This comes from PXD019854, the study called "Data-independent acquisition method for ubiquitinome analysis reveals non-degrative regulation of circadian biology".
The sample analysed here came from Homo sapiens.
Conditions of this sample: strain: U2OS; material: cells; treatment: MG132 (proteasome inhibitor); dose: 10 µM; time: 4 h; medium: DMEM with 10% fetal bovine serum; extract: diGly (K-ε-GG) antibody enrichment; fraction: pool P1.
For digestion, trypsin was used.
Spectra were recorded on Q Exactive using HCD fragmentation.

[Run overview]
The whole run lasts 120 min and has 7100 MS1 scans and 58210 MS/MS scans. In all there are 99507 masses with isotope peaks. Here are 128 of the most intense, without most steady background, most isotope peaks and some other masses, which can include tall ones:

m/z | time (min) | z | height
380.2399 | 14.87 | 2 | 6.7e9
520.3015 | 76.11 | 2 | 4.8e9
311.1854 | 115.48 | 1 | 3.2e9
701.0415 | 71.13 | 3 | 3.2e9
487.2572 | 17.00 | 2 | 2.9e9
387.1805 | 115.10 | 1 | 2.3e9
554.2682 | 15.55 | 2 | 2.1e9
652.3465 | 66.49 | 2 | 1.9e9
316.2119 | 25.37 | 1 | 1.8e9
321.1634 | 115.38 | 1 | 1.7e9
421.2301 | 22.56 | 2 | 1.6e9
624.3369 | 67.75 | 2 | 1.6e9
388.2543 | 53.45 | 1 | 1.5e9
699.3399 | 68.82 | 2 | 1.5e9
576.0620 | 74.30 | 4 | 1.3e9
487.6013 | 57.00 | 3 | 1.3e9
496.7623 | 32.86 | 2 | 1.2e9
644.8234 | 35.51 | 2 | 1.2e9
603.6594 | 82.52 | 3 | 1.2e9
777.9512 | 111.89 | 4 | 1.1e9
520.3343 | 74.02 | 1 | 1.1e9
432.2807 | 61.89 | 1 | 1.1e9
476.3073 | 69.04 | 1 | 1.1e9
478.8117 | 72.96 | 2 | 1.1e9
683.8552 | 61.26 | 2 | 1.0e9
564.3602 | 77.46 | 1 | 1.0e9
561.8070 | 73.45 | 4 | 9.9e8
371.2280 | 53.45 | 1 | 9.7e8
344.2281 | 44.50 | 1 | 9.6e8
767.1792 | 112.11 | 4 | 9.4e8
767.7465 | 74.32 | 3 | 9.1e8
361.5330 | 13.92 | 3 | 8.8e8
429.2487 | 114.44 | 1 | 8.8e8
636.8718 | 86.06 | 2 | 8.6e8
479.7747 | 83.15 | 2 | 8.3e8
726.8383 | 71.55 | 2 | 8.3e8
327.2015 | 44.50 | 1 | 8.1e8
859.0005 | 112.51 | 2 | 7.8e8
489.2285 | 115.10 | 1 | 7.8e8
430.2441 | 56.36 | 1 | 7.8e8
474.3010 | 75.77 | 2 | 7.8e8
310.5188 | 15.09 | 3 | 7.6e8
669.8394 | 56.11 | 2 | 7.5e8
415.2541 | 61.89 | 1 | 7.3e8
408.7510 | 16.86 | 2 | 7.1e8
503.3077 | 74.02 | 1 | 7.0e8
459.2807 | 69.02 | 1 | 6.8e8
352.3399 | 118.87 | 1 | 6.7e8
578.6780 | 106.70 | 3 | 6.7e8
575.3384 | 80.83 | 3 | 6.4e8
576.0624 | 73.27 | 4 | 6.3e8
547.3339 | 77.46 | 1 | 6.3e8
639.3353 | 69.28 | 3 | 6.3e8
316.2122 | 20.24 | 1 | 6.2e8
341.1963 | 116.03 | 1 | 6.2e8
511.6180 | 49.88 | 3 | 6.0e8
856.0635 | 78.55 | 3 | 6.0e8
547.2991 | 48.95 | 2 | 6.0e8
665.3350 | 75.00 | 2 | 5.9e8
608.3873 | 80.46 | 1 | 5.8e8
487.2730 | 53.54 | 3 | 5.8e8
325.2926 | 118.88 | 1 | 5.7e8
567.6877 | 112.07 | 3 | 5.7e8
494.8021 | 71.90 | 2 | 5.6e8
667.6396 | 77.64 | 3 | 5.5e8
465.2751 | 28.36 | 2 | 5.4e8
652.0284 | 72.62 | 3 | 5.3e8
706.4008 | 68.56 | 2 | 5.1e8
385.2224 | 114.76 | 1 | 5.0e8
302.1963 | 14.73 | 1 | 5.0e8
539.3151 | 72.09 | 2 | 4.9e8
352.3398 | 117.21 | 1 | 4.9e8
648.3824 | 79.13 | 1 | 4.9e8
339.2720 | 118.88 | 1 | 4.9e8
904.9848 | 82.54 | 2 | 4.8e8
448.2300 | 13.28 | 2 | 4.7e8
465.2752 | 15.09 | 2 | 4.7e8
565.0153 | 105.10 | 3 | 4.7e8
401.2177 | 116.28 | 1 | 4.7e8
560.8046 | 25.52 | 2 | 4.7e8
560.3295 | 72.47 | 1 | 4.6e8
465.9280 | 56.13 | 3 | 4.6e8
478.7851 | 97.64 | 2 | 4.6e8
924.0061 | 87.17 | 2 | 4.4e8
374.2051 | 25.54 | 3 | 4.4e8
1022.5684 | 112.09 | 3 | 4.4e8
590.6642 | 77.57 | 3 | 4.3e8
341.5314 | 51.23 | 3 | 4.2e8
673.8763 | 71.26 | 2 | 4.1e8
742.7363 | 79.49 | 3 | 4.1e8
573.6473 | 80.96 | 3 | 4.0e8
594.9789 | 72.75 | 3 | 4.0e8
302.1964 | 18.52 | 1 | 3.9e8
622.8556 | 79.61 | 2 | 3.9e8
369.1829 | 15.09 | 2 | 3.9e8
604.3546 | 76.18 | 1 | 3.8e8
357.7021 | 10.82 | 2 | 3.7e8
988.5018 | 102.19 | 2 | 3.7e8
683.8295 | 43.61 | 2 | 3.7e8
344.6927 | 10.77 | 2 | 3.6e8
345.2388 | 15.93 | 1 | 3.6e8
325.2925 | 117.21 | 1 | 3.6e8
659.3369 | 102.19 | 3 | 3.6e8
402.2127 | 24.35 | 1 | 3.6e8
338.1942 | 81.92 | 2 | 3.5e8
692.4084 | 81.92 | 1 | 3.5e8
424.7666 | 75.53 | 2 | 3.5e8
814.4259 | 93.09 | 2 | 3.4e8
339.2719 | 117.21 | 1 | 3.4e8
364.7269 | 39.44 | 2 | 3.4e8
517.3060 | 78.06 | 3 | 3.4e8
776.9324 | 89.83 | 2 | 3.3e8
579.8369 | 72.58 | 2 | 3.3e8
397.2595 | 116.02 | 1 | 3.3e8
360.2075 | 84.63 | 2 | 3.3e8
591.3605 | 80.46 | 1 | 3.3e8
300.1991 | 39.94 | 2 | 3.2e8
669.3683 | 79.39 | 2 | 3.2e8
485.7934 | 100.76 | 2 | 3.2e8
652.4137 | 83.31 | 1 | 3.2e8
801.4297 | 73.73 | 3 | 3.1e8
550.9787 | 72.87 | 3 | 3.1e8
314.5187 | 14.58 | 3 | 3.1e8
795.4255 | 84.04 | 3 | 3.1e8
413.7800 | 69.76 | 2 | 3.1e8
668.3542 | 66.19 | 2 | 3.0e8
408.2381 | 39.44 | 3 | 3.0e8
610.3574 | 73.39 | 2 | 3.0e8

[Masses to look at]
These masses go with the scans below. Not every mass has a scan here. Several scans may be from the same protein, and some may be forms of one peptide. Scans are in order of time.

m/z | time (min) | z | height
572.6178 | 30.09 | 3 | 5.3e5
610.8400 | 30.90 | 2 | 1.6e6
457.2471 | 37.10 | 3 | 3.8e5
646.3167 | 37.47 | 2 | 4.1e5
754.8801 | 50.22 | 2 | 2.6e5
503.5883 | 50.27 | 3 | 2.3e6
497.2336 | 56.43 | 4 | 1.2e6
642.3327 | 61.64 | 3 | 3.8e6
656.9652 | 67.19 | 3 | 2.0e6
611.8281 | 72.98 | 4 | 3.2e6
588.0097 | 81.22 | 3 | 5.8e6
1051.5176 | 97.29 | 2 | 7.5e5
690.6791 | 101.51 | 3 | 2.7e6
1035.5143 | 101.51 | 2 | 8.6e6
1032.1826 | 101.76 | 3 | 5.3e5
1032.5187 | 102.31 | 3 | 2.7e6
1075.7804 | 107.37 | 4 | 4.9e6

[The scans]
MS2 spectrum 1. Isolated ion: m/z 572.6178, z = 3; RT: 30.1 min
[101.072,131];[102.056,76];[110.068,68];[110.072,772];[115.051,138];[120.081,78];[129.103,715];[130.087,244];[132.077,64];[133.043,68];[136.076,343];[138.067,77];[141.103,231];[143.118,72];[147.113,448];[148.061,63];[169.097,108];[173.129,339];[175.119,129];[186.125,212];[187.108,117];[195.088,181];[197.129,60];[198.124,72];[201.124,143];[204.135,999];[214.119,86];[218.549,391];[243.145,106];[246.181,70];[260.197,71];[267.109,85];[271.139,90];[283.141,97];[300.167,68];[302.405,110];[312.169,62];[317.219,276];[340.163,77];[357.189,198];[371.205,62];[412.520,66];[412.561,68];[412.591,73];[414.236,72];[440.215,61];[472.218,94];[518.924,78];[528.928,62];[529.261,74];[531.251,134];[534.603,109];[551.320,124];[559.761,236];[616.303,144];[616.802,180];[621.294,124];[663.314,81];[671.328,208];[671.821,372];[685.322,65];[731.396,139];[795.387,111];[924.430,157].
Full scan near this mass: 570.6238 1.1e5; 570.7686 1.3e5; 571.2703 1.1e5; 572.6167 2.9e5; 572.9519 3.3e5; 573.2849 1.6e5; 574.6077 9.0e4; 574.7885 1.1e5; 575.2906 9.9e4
Marked peaks: y1 +K 147.113 | y2 +G 204.135 | y3 +L 317.219 | y5 +YA 551.320 | y7 +ED 795.387 | y8 +E 924.430 | y9(2+) +H 531.251 | y10(2+) +G 559.761 | y11(2+) +L 616.303 | y13(3+) +K(gg)Q 534.603 | b2 +NK(gg) 357.189 | y1-H2O 129.103 | y1-NH3 130.087 | y2-H2O 186.125 | y2-NH3 187.108 | y12-H2O(2+) 671.328 | y12-NH3(2+) 671.821 | b2-NH3 340.163 | internal-GH 195.088 | internal-HE 267.109 | internal-K(gg)Q 371.205 | imm. Q 101.072 | imm. E 102.056 | imm. H 110.072 | imm. Y 136.076 | y11(2+) iso1 616.802
Best hit: NK(gg)QLGHEEDYALGK 0.99
Protein: Beta-adrenergic receptor kinase 1 (GRK2, P25098) (or a close relative)

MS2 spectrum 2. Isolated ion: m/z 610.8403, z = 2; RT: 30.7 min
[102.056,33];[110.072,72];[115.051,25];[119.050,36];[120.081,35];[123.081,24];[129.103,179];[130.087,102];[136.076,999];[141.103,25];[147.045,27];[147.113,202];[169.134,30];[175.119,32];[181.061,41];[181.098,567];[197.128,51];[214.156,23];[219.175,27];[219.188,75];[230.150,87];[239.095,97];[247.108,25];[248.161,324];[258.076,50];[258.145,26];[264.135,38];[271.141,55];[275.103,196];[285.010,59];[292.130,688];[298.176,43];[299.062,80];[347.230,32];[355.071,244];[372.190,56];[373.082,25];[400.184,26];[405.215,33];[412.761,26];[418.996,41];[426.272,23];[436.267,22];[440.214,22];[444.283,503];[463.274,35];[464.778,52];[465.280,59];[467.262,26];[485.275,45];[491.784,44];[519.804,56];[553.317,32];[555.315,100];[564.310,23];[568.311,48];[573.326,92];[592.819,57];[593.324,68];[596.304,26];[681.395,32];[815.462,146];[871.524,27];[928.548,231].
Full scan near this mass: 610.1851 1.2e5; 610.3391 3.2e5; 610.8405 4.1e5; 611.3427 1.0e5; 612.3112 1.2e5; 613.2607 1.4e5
Marked peaks: y1 +K 147.113 | y2 +T 248.161 | y3 +V 347.230 | y4 +P 444.283 | y5 +E 573.326 | y6 +K(gg) 815.462 | y7 +I 928.548 | y7(2+) 464.778 | b2 +YQ 292.130 | b3 +I 405.215 | y1-H2O 129.103 | y1-NH3 130.087 | y2-H2O 230.150 | y4-H2O 426.272 | y5-H2O 555.315 | y8-H2O(2+) 519.804 | b2-NH3 275.103 | a2 264.135 | internal-PV-CO 169.134 | internal-PV 197.128 | internal-PVT 298.176 | internal-K(gg)E 372.190 | internal-IK(gg)E-H2O 467.262 | internal-IK(gg)E 485.275 | internal-K(gg)EPV 568.311 | imm. E 102.056 | imm. Y 136.076 | y7(2+) iso1 465.280
Best hit: YQIK(gg)EPVTK isolated at M+1 0.99
Protein: Melanoma-associated antigen 8 (MAGEA8, P43361)

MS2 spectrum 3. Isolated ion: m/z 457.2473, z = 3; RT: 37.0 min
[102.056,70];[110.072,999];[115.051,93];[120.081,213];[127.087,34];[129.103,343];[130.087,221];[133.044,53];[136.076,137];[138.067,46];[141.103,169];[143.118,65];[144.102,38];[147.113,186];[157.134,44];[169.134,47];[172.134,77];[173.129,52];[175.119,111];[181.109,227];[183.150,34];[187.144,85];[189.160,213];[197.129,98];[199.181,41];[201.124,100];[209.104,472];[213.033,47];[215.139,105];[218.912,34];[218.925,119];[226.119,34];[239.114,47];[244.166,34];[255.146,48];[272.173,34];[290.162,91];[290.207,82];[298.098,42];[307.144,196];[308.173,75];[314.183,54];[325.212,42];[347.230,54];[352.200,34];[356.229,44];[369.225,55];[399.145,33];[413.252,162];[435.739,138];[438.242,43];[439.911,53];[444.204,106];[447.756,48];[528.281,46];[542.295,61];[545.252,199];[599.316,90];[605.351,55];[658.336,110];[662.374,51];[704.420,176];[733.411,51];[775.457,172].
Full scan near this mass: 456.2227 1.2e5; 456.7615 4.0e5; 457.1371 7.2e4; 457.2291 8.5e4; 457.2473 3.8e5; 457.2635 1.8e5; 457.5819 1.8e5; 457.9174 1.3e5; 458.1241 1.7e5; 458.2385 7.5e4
Marked peaks: y1 +K 147.113 | y2 +C(cam) 307.144 | y3 +H 444.204 | y4 +T 545.252 | y5 +L 658.336 | b2 +K(gg)A 314.183 | b3 +V 413.252 | b4 +D 528.281 | b5 +A 599.316 | y1-H2O 129.103 | y1-NH3 130.087 | internal-LTH 352.200 | internal-THC(cam) 399.145 | imm. H 110.072 | imm. C(cam) 133.044
Best hit: K(gg)AVDALLTHC(cam)K 0.99
Protein: Ribosomal L1 domain-containing protein 1 (RSL1D1, O76021)

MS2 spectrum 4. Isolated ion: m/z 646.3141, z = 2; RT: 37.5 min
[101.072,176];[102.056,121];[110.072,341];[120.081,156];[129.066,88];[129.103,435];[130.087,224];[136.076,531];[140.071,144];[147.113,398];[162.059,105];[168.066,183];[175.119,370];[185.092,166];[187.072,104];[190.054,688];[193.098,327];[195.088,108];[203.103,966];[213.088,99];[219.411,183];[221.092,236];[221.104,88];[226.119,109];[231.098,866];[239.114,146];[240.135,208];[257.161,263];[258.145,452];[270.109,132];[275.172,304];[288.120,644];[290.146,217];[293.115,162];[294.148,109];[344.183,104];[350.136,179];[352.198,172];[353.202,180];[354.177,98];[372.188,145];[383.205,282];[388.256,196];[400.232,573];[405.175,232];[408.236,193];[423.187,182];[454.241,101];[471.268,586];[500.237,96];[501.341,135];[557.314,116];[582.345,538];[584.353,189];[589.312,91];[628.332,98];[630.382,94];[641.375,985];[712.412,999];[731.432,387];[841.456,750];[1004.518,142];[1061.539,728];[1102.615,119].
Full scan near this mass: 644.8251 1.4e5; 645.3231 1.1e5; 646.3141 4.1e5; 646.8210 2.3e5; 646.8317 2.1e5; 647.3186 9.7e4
Marked peaks: y1 +R 175.119 | y3 +PQ 400.232 | y4 +A 471.268 | y5 +L 584.353 | y6 +G 641.375 | y7 +A 712.412 | y8 +E 841.456 | y9 +Y 1004.518 | y10 +G 1061.539 | b2 +TE 231.098 | b3 +G 288.120 | y3-NH3 383.205 | y4-NH3 454.241 | b2-H2O 213.088 | b3-H2O 270.109 | a2 203.103 | internal-AG 129.066 | internal-EG 187.072 | internal-GY-CO 193.098 | internal-GY 221.092 | internal-PQ 226.119 | internal-YE 293.115 | internal-EGY 350.136 | imm. Q 101.072 | imm. E 102.056 | imm. Y 136.076
Best hit: TEGYEAGLAPQR 0.90
Protein: Zinc finger protein ZPR1 (ZPR1, O75312)

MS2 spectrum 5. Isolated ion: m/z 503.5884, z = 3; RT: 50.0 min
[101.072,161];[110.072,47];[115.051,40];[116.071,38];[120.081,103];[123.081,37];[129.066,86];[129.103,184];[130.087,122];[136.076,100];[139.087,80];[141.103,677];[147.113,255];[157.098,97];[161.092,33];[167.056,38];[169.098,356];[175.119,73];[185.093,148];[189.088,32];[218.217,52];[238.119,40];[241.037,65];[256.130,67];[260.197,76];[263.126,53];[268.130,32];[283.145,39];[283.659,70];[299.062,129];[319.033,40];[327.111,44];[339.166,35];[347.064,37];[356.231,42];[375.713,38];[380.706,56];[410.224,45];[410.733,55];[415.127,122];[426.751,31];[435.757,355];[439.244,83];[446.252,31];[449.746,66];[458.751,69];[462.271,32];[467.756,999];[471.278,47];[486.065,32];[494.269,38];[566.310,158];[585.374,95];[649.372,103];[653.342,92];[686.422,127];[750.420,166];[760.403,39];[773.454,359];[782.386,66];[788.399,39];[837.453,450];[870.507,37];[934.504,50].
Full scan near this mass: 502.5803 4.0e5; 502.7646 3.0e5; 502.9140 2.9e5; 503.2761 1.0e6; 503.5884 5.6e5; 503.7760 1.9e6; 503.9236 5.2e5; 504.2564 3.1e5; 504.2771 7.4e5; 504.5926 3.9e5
Marked peaks: y1 +R 175.119 | y4 +PFF 566.310 | y4(2+) 283.659 | y5 +S 653.342 | y6 +E 782.386 | b2 +GA 129.066 | a2 101.072 | imm. F 120.081
Best hit: GAQEVK(gg)ESPFFR 0.90
Protein: Beta-adrenergic receptor kinase 1 (GRK2, P25098)

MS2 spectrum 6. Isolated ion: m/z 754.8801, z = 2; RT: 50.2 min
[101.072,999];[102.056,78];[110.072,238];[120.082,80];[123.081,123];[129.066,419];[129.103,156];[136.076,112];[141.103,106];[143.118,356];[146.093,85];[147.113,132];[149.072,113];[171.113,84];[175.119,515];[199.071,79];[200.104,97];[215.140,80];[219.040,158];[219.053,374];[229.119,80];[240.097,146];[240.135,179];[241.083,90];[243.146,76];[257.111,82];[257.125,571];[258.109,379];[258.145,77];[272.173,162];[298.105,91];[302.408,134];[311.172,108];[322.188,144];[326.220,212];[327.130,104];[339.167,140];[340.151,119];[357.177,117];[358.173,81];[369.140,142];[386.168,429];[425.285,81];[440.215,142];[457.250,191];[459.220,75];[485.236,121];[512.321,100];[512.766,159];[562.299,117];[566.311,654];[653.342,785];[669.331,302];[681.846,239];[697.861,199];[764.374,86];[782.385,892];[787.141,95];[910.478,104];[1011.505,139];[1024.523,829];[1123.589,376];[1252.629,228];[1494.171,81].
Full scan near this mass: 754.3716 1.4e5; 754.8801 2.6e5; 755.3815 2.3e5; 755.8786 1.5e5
Same neutral mass as scan 5, in a different charge state and at about the same time. Recurring here: scan 5's b2, y1, y4, y5 and y6.
Marked peaks: y1 +R 175.119 | y2 +F 322.188 | y4 +PF 566.311 | y5 +S 653.342 | y6 +E 782.385 | y7 +K(gg) 1024.523 | y7(2+) 512.766 | y8 +V 1123.589 | y8(2+) 562.299 | y9 +E 1252.629 | b2 +GA 129.066 | b3 +Q 257.125 | b4 +E 386.168 | b5 +V 485.236 | y6-H2O 764.374 | y10-H2O(2+) 681.846 | b3-NH3 240.097 | b4-NH3 369.140 | a2 101.072 | a4 358.173 | internal-AQ 200.104 | internal-EV 229.119 | internal-QE 258.109 | internal-QEV-H2O 339.167 | internal-QEV 357.177 | internal-K(gg)ES 459.220 | imm. E 102.056 | imm. F 120.082
Best hit: GAQEVK(gg)ESPFFR 0.99
Protein: Beta-adrenergic receptor kinase 1 (GRK2, P25098)

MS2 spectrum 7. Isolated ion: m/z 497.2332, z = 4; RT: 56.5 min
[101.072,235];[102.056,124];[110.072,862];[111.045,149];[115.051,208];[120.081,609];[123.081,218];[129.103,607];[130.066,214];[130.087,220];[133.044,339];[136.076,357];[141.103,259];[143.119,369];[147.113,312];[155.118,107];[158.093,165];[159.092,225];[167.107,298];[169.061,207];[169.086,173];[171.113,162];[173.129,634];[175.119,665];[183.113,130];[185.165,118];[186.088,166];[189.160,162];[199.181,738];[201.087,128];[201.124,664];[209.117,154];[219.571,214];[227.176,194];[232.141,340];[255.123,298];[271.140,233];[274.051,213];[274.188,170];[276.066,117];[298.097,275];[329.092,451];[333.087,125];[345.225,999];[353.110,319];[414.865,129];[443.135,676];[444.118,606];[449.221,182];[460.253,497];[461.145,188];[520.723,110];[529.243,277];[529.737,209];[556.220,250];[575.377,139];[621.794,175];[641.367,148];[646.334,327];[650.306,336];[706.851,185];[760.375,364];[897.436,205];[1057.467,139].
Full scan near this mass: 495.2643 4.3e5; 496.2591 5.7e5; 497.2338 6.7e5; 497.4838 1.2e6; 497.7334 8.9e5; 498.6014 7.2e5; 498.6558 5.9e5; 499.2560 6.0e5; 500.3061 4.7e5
Marked peaks: y1 +R 175.119 | y2 +V 274.188 | y3 +A 345.225 | y4 +D 460.253 | y5 +W 646.334 | y6 +N 760.375 | y7 +H 897.436 | y7(2+) 449.221 | y8 +C(cam) 1057.467 | y9(2+) +K(gg) 650.306 | y10(2+) +L 706.851 | b2 +QG 186.088 | b4 +C(cam)D 461.145 | y8-NH3(2+) 520.723 | b2-NH3 169.061 | b3-NH3 329.092 | b4-H2O 443.135 | b4-NH3 444.118 | b5-H2O 556.220 | a1 101.072 | a2 158.093 | internal-AV-CO 143.119 | internal-AV 171.113 | internal-IL-CO 199.181 | internal-IL 227.176 | internal-C(cam)D 276.066 | internal-C(cam)H 298.097 | internal-GC(cam)D 333.087 | imm. H 110.072 | imm. C(cam) 133.044 | imm. W 159.092
Best hit: QGC(cam)DILK(gg)C(cam)HNWDAVR 0.99
Protein: Rapamycin-insensitive companion of mTOR (RICTOR, Q6R327)

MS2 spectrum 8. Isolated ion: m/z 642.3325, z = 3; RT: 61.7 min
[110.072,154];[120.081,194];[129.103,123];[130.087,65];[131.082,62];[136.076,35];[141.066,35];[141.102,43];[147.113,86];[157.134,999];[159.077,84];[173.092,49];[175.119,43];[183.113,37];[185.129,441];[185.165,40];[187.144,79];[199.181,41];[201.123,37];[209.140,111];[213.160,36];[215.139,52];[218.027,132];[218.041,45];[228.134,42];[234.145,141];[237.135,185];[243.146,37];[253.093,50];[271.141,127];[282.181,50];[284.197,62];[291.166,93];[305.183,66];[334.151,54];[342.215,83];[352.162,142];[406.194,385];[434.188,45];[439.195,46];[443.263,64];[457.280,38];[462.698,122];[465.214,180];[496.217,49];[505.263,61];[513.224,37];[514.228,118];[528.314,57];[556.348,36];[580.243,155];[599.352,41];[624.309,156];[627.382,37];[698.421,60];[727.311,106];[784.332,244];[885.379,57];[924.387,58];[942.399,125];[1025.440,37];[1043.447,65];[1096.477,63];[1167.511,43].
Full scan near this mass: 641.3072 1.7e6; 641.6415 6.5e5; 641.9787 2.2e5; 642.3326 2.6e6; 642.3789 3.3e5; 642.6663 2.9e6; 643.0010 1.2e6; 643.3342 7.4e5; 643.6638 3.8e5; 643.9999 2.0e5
Marked peaks: y1 +K 147.113 | y2 +S 234.145 | y3 +A 305.183 | y4 +C(cam) 465.214 | y5 +D 580.243 | y6 +F 727.311 | y7 +G 784.332 | y8 +T 885.379 | y9 +G 942.399 | y10 +T 1043.447 | b2 +AI 185.129 | b3 +V 284.197 | b5 +K(gg)T 627.382 | y1-H2O 129.103 | y1-NH3 130.087 | y8-H2O(2+) 434.188 | y9-H2O 924.387 | y9-H2O(2+) 462.698 | y10-H2O 1025.440 | y10-H2O(2+) 513.224 | y11-H2O 1096.477 | y12-H2O 1167.511 | a2 157.134 | internal-TG-CO 131.082 | internal-TG-H2O 141.066 | internal-TG 159.077 | internal-AT 173.092 | internal-IV-CO 185.165 | internal-TL-CO 187.144 | internal-IV 213.160 | internal-TL 215.139 | internal-VK(gg) 342.215 | internal-VK(gg)T 443.263 | internal-K(gg)TL 457.280 | internal-K(gg)TLA 528.314 | internal-IVK(gg)T 556.348 | imm. F 120.081
Best hit: AIVK(gg)TLAATGTGFDC(cam)ASK 0.99
Protein: Ornithine decarboxylase (ODC1, P11926)

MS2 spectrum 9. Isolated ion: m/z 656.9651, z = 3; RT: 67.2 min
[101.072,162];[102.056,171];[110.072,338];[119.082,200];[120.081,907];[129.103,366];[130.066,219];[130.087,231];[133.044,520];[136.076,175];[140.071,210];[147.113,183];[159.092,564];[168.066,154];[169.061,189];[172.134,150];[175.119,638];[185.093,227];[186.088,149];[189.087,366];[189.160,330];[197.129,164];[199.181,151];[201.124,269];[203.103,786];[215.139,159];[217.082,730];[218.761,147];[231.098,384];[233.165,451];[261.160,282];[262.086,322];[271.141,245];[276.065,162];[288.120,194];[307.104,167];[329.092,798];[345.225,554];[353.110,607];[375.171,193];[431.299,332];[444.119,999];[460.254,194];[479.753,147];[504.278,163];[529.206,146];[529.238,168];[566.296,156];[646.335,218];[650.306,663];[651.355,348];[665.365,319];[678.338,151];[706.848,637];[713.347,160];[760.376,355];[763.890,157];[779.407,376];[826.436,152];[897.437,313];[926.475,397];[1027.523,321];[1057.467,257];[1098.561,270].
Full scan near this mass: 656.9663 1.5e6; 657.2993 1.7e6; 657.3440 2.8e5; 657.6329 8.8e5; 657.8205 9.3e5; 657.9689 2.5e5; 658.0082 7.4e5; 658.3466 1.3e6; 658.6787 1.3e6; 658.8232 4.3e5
Relative to scan 7, the neutral mass is about 17.03 Da lighter. Recurring here: that scan's y3, y4, y5, y6, y7, y8, y9(2+) and y10(2+). Moved by the same mass: scan 7's b2 to 169.061, b4 to 444.119.
Marked peaks: y1 +R 175.119 | y3 +AV 345.225 | y4 +D 460.254 | y5 +W 646.335 | y6 +N 760.376 | y7 +H 897.437 | y8 +C(cam) 1057.467 | y8(2+) 529.238 | y9(2+) +K(gg) 650.306 | y10(2+) +L 706.848 | b2 +(pyro)-QG 169.061 | b3 +C(cam) 329.092 | b4 +D 444.119 | imm. Q 101.072 | imm. H 110.072 | imm. C(cam) 133.044 | imm. W 159.092
Best hit: (pyro)-QGC(cam)DILK(gg)C(cam)HNWDAVR 0.99
Protein: Rapamycin-insensitive companion of mTOR (RICTOR, Q6R327)
Another precursor seems to contribute: SEATFQFTVER, 2+, precursor 657.82. Ions: b2 217.082 | b3 288.120 | y4 504.278 | y6 779.407 | y7 926.475 | y8 1027.523 | y9 1098.561

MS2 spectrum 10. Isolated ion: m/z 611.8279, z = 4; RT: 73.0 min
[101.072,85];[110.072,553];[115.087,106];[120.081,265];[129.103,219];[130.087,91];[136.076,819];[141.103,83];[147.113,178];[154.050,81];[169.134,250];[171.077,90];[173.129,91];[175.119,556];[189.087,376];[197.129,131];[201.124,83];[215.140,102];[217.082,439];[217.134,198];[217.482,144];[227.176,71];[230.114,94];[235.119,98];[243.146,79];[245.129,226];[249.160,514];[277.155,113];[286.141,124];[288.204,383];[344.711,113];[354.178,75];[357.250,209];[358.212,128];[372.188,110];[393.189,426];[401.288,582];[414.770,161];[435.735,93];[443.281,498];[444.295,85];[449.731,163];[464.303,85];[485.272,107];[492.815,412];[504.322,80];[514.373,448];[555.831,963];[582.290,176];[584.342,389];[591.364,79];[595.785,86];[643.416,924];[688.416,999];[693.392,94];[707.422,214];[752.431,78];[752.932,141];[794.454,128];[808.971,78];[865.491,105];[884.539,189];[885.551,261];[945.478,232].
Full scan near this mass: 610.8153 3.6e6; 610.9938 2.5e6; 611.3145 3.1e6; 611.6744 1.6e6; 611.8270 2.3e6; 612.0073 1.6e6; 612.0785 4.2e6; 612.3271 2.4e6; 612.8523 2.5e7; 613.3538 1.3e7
Marked peaks: y1 +R 175.119 | y4 +GLV 444.295 | y5 +F 591.364 | y6 +P 688.416 | y6(2+) 344.711 | y8 +PV 884.539 | b2 +HP 235.119 | b5(2+) +QAH 286.141 | b7(2+) +VD 393.189 | b8(2+) +I 449.731 | b10(2+) +YE 595.785 | imm. Q 101.072 | imm. H 110.072 | imm. F 120.081 | imm. Y 136.076
Best hit: HPQAHVDIYEK(gg)QPVPFGLVR 0.99
Protein: NADPH:adrenodoxin oxidoreductase, mitochondrial (FDXR, P22570)

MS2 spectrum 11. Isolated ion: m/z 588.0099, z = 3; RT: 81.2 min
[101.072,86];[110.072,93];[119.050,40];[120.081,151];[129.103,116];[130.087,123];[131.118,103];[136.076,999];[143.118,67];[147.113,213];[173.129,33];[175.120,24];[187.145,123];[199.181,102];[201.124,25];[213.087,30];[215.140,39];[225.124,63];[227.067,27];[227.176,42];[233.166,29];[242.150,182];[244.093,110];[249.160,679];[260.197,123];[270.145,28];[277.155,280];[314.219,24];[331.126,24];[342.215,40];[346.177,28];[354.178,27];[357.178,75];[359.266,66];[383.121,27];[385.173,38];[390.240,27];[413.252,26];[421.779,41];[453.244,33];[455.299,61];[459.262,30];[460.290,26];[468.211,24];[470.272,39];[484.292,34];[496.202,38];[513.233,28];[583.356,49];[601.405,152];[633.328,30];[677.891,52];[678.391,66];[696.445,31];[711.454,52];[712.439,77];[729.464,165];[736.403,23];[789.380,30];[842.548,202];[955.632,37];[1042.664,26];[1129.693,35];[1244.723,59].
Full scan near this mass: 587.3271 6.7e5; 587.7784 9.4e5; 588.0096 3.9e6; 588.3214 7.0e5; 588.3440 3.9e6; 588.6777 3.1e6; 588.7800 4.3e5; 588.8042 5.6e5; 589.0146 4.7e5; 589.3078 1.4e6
Marked peaks: y1 +K 147.113 | y2 +L 260.197 | y3 +V 359.266 | y4 +K(gg) 601.405 | y5 +Q 729.464 | y6 +L 842.548 | y6(2+) 421.779 | y7 +I 955.632 | y8 +S 1042.664 | y9 +S 1129.693 | y10 +D 1244.723 | b2 +YL 277.155 | b3 +I 390.240 | b5 +QD 633.328 | y1-H2O 129.103 | y1-NH3 130.087 | y5-NH3 712.439 | y11-H2O(2+) 677.891 | b7-H2O 789.380 | a2 249.160 | internal-SI-CO 173.129 | internal-LI-CO 199.181 | internal-SI 201.124 | internal-LI 227.176 | internal-IQ 242.150 | internal-QD 244.093 | internal-K(gg)V-CO 314.219 | internal-QDS 331.126 | internal-K(gg)V 342.215 | internal-IQD 357.178 | internal-K(gg)VL 455.299 | internal-QK(gg)V 470.272 | internal-LQK(gg) 484.292 | internal-LQK(gg)V 583.356 | imm. Q 101.072 | imm. Y 136.076 | y11-H2O(2+) iso1 678.391
Best hit: YLIQDSSILQK(gg)VLK 0.99
Protein: Rapamycin-insensitive companion of mTOR (RICTOR, Q6R327)

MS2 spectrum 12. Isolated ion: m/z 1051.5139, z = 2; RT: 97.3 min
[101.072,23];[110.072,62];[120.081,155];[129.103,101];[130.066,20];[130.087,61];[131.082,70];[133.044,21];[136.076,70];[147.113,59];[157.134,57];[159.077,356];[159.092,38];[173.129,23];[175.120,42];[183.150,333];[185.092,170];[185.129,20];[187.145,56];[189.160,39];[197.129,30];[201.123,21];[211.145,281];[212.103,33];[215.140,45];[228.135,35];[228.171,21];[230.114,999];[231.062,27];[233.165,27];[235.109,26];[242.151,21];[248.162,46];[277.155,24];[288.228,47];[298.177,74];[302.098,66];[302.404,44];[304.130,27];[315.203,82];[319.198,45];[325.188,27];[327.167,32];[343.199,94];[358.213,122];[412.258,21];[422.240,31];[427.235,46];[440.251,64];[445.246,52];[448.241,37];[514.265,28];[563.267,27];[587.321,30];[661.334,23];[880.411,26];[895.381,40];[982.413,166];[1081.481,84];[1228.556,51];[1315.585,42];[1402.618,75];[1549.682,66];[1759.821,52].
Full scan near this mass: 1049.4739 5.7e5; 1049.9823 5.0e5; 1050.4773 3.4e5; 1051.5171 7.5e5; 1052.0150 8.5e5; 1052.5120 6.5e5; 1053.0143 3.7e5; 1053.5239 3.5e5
Marked peaks: y1 +K 147.113 | y2 +T 248.162 | y3 +A 319.198 | y4 +E 448.241 | y5 +D 563.267 | y7 +NW(diox) 895.381 | y8 +S 982.413 | y9 +V 1081.481 | y10 +F 1228.556 | y11 +S 1315.585 | y12 +S 1402.618 | y13 +F 1549.682 | y15 +PI 1759.821 | y15(2+) 880.411 | b2 +SA 159.077 | b3 +A 230.114 | b4 +L 343.199 | b5 +P 440.251 | y1-H2O 129.103 | y1-NH3 130.087 | b3-H2O 212.103 | b4-H2O 325.188 | b5-H2O 422.240 | a2 131.082 | a4 315.203 | a5 412.258 | internal-AL-CO 157.134 | internal-LP-CO 183.150 | internal-AL 185.129 | internal-LP 211.145 | internal-FS 235.109 | internal-PIF 358.213 | internal-PIFS 445.246 | imm. F 120.081 | imm. W 159.092
Best hit: SAALPIFSSFVSNW(diox)DEATK 0.90
Protein: Ribosomal L1 domain-containing protein 1 (RSL1D1, O76021)

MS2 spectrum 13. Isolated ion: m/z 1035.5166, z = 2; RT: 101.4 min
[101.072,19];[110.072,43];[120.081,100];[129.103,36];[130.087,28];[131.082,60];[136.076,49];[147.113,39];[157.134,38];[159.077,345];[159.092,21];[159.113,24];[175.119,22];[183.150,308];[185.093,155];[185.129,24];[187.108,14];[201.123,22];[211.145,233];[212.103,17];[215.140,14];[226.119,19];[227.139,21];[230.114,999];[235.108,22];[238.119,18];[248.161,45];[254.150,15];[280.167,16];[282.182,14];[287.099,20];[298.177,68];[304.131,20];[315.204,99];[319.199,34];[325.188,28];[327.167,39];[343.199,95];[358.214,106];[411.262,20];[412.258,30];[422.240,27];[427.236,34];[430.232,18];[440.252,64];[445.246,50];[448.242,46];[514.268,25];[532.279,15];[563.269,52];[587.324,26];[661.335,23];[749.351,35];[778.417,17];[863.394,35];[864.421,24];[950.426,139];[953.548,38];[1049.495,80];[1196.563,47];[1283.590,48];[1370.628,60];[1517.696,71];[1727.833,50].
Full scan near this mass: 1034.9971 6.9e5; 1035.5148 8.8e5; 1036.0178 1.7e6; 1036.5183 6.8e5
Compared with scan 12, the neutral mass is about 31.99 Da lighter. Shared peaks include that scan's b3, b4, b5, y1, y2, y3, y4 and y5. Moved by the same mass: scan 12's y7 to 863.394, y8 to 950.426, y9 to 1049.495, y10 to 1196.563, y11 to 1283.590.
Marked peaks: y1 +K 147.113 | y2 +T 248.161 | y3 +A 319.199 | y4 +E 448.242 | y5 +D 563.269 | y6 +W 749.351 | y7 +N 863.394 | y8 +S 950.426 | y9 +V 1049.495 | y10 +F 1196.563 | y11 +S 1283.590 | y12 +S 1370.628 | y13 +F 1517.696 | y15 +PI 1727.833 | y15(2+) 864.421 | b2 +SA 159.077 | b3 +A 230.114 | b4 +L 343.199 | b5 +P 440.252 | y1-H2O 129.103 | y1-NH3 130.087 | y4-H2O 430.232 | b3-H2O 212.103 | b4-H2O 325.188 | b5-H2O 422.240 | a2 131.082 | a4 315.204 | a5 412.258 | internal-AL-CO 157.134 | internal-VS-CO 159.113 | internal-LP-CO 183.150 | internal-AL 185.129 | internal-VS 187.108 | internal-LP 211.145 | internal-FS 235.108 | internal-ALP 282.182 | internal-PIF 358.214 | internal-PIFS 445.246 | internal-PIFSS 532.279 | imm. F 120.081 | imm. W 159.092
Best hit: SAALPIFSSFVSNWDEATK 0.99
Protein: Ribosomal L1 domain-containing protein 1 (RSL1D1, O76021)

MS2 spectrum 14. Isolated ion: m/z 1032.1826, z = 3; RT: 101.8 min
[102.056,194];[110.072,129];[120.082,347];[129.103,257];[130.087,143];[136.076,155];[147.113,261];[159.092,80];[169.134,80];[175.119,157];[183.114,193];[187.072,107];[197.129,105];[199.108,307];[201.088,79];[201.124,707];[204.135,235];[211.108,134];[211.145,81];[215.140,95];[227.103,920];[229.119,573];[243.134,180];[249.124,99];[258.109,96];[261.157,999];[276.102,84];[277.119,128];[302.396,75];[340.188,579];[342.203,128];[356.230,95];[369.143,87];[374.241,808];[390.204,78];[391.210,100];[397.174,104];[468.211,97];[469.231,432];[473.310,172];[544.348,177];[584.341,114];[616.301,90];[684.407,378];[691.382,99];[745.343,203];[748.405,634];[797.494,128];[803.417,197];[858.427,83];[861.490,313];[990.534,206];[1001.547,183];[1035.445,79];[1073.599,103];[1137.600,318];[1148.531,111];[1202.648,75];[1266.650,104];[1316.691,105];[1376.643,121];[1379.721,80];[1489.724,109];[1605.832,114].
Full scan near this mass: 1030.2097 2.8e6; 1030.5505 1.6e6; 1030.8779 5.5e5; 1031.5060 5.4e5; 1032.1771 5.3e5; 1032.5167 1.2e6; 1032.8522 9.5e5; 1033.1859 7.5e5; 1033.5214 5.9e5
Marked peaks: y1 +K 147.113 | y2 +G 204.135 | y3 +G 261.157 | y4 +L 374.241 | y5 +V 473.310 | y6 +A 544.348 | y7 +M(ox) 691.382 | y8 +G 748.405 | y9 +L 861.490 | y10 +E 990.534 | y11 +F 1137.600 | y12 +E 1266.650 | y13 +L 1379.721 | y15 +PE 1605.832 | y15(2+) 803.417 | b2 +DL 229.119 | b3 +L 342.203 | b4 +K(gg) 584.341 | b9 1148.531 | b11 +VE 1376.643 | b12 +I 1489.724 | y1-H2O 129.103 | y1-NH3 130.087 | y4-H2O 356.230 | y8-CH4SO 684.407 | y9-CH4SO 797.494 | y11-CH4SO 1073.599 | y12-CH4SO 1202.648 | b2-H2O 211.108 | a2 201.124 | internal-PE-CO 199.108 | internal-IP 211.145 | internal-EI-CO 215.140 | internal-PE 227.103 | internal-EI 243.134 | internal-EF-CO 249.124 | internal-GM(ox)A 276.102 | internal-EF 277.119 | internal-EIP 340.188 | internal-LEF 390.204 | internal-EIPE 469.231 | internal-PELEF 616.301 | internal-PELEFE 745.343 | imm. E 102.056 | imm. F 120.082
Best hit: DLLK(gg)SETC(cam)SVEIPELEFELGM(ox)AVLGGK 0.99
Protein: Zinc finger protein ZPR1 (ZPR1, O75312)

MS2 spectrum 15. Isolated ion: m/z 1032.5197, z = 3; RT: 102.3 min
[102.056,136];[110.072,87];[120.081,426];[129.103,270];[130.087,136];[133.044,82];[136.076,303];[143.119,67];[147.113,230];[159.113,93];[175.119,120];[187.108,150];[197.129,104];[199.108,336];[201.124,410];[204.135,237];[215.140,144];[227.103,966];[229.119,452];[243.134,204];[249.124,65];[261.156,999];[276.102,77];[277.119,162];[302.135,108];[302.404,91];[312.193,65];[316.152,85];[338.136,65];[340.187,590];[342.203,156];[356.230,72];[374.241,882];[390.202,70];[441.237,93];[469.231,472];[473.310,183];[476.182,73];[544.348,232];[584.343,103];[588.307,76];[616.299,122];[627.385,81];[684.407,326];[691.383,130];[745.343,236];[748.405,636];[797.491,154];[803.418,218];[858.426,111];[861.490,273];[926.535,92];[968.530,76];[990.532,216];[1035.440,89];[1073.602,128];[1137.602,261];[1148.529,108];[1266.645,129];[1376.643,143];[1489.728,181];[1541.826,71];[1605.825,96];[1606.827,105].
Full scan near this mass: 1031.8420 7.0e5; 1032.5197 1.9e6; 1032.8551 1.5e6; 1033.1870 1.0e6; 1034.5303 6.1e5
Marked peaks: y1 +K 147.113 | y2 +G 204.135 | y3 +G 261.156 | y4 +L 374.241 | y5 +V 473.310 | y6 +A 544.348 | y7 +M(ox) 691.383 | y8 +G 748.405 | y9 +L 861.490 | y10 +E 990.532 | y11 +F 1137.602 | y12 +E 1266.645 | y15 +PEL 1605.825 | y15(2+) 803.418 | b2 +DL 229.119 | b3 +L 342.203 | b4 +K(gg) 584.343 | b9 1148.529 | b11 +VE 1376.643 | b12 +I 1489.728 | y1-H2O 129.103 | y1-NH3 130.087 | y2-NH3 187.108 | y4-H2O 356.230 | y7-CH4SO 627.385 | y8-CH4SO 684.407 | y9-CH4SO 797.491 | y10-CH4SO 926.535 | y11-CH4SO 1073.602 | y15-CH4SO 1541.826 | a2 201.124 | internal-PE-CO 199.108 | internal-EI-CO 215.140 | internal-PE 227.103 | internal-EI 243.134 | internal-EF-CO 249.124 | internal-GM(ox)A 276.102 | internal-EF 277.119 | internal-SVE 316.152 | internal-EIP 340.187 | internal-LEF 390.202 | internal-EIPE 469.231 | internal-C(cam)SVE 476.182 | internal-PELEF 616.299 | internal-PELEFE 745.343 | imm. E 102.056 | imm. F 120.081 | imm. C(cam) 133.044 | y15 iso1 1606.827
Best hit: DLLK(gg)SETC(cam)SVEIPELEFELGM(ox)AVLGGK isolated at M+1 0.99
Protein: Zinc finger protein ZPR1 (ZPR1, O75312)

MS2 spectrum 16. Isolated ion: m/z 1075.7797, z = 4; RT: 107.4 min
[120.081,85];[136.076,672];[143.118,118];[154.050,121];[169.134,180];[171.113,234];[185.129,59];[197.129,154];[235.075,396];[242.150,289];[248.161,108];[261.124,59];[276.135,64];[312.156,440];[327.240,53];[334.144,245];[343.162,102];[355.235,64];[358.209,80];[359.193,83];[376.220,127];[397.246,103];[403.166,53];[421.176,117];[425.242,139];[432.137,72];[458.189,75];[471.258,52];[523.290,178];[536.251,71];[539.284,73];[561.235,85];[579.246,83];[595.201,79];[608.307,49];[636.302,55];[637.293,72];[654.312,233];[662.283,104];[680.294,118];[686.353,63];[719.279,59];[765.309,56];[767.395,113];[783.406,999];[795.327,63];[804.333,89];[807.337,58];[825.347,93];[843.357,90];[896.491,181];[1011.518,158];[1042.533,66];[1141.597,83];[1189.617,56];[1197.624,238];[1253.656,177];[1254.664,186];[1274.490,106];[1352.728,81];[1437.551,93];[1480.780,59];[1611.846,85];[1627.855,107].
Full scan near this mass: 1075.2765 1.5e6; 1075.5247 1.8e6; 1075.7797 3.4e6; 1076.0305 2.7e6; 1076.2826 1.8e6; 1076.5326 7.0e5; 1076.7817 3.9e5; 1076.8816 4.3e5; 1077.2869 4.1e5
Marked peaks: y2 +TK 248.161 | y3 +Q 376.220 | y4 +F 523.290 | y5 +Y 686.353 | y6 +P 783.406 | y7 +I 896.491 | y8 +D 1011.518 | y9 +K(gg) 1253.656 | y10 +V 1352.728 | y11 +Q 1480.780 | y12 +F 1627.855 | y19(2+) 1197.624 | b2 +SM(ox) 235.075 | b3 +V 334.144 | b4 +S 421.176 | b6 +SA 579.246 | b7 +T 680.294 | b8 +Y 843.357 | b13 1274.490 | b14 +Y 1437.551 | y3-H2O 358.209 | y3-NH3 359.193 | b4-H2O 403.166 | b6-H2O 561.235 | b7-H2O 662.283 | b8-H2O 825.347 | internal-IG-CO 143.118 | internal-PV-CO 169.134 | internal-IG 171.113 | internal-LA 185.129 | internal-PV 197.129 | internal-GLA 242.150 | internal-PY 261.124 | internal-FQ 276.135 | internal-PVD 312.156 | internal-DIN 343.162 | internal-IGLA 355.235 | internal-LPVD 425.242 | internal-DIND 458.189 | internal-K(gg)DI 471.258 | internal-PYFQ 536.251 | internal-PVDIN 539.284 | internal-PVDIND 654.312 | imm. F 120.081 | imm. Y 136.076 | y9 iso1 1254.664
Best hit: SM(ox)VSSATYGGSDDYIGLALPVDINDIFQVK(gg)DIPYFQTK isolated at M+2 0.95
Protein: Rapamycin-insensitive companion of mTOR (RICTOR, Q6R327)

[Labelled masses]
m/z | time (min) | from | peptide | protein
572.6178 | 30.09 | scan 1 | NK(gg)QLGHEEDYALGK | GRK2 (or a close relative)
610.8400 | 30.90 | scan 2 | YQIK(gg)EPVTK isolated at M+1 | MAGEA8
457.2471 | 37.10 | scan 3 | K(gg)AVDALLTHC(cam)K | RSL1D1
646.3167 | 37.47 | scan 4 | TEGYEAGLAPQR | ZPR1
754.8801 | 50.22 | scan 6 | GAQEVK(gg)ESPFFR | GRK2
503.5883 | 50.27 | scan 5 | GAQEVK(gg)ESPFFR | GRK2
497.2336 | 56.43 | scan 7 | QGC(cam)DILK(gg)C(cam)HNWDAVR | RICTOR
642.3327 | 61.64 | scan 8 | AIVK(gg)TLAATGTGFDC(cam)ASK | ODC1
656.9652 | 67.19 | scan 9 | (pyro)-QGC(cam)DILK(gg)C(cam)HNWDAVR | RICTOR
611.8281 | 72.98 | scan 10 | HPQAHVDIYEK(gg)QPVPFGLVR | FDXR
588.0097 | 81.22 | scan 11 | YLIQDSSILQK(gg)VLK | RICTOR
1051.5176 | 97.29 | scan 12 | SAALPIFSSFVSNW(diox)DEATK | RSL1D1
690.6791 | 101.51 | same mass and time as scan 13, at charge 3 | SAALPIFSSFVSNWDEATK | RSL1D1
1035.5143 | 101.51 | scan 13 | SAALPIFSSFVSNWDEATK | RSL1D1
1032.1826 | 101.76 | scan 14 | DLLK(gg)SETC(cam)SVEIPELEFELGM(ox)AVLGGK | ZPR1
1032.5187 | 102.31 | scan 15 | DLLK(gg)SETC(cam)SVEIPELEFELGM(ox)AVLGGK isolated at M+1 | ZPR1
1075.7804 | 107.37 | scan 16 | SM(ox)VSSATYGGSDDYIGLALPVDINDIFQVK(gg)DIPYFQTK isolated at M+2 | RICTOR

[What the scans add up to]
- Scans 1, 5 and 6: 2 peptides of Beta-adrenergic receptor kinase 1 (GRK2, P25098). These scans cover residues 443-454 and 544-557 of its 689 residues. 1 of the peptides could also come from a close relative.
- Scans 3, 12 and 13: 2 peptides of Ribosomal L1 domain-containing protein 1 (RSL1D1, O76021). These scans cover residues 38-48 and 258-276 of its 490 residues.
- Scans 4, 14 and 15: 2 peptides of Zinc finger protein ZPR1 (ZPR1, O75312). These scans cover residues 324-350 and 448-459 of its 459 residues.
- Scans 7, 9, 11 and 16: 3 peptides of Rapamycin-insensitive companion of mTOR (RICTOR, Q6R327). These scans cover residues 109-122, 980-994 and 1411-1448 of its 1708 residues.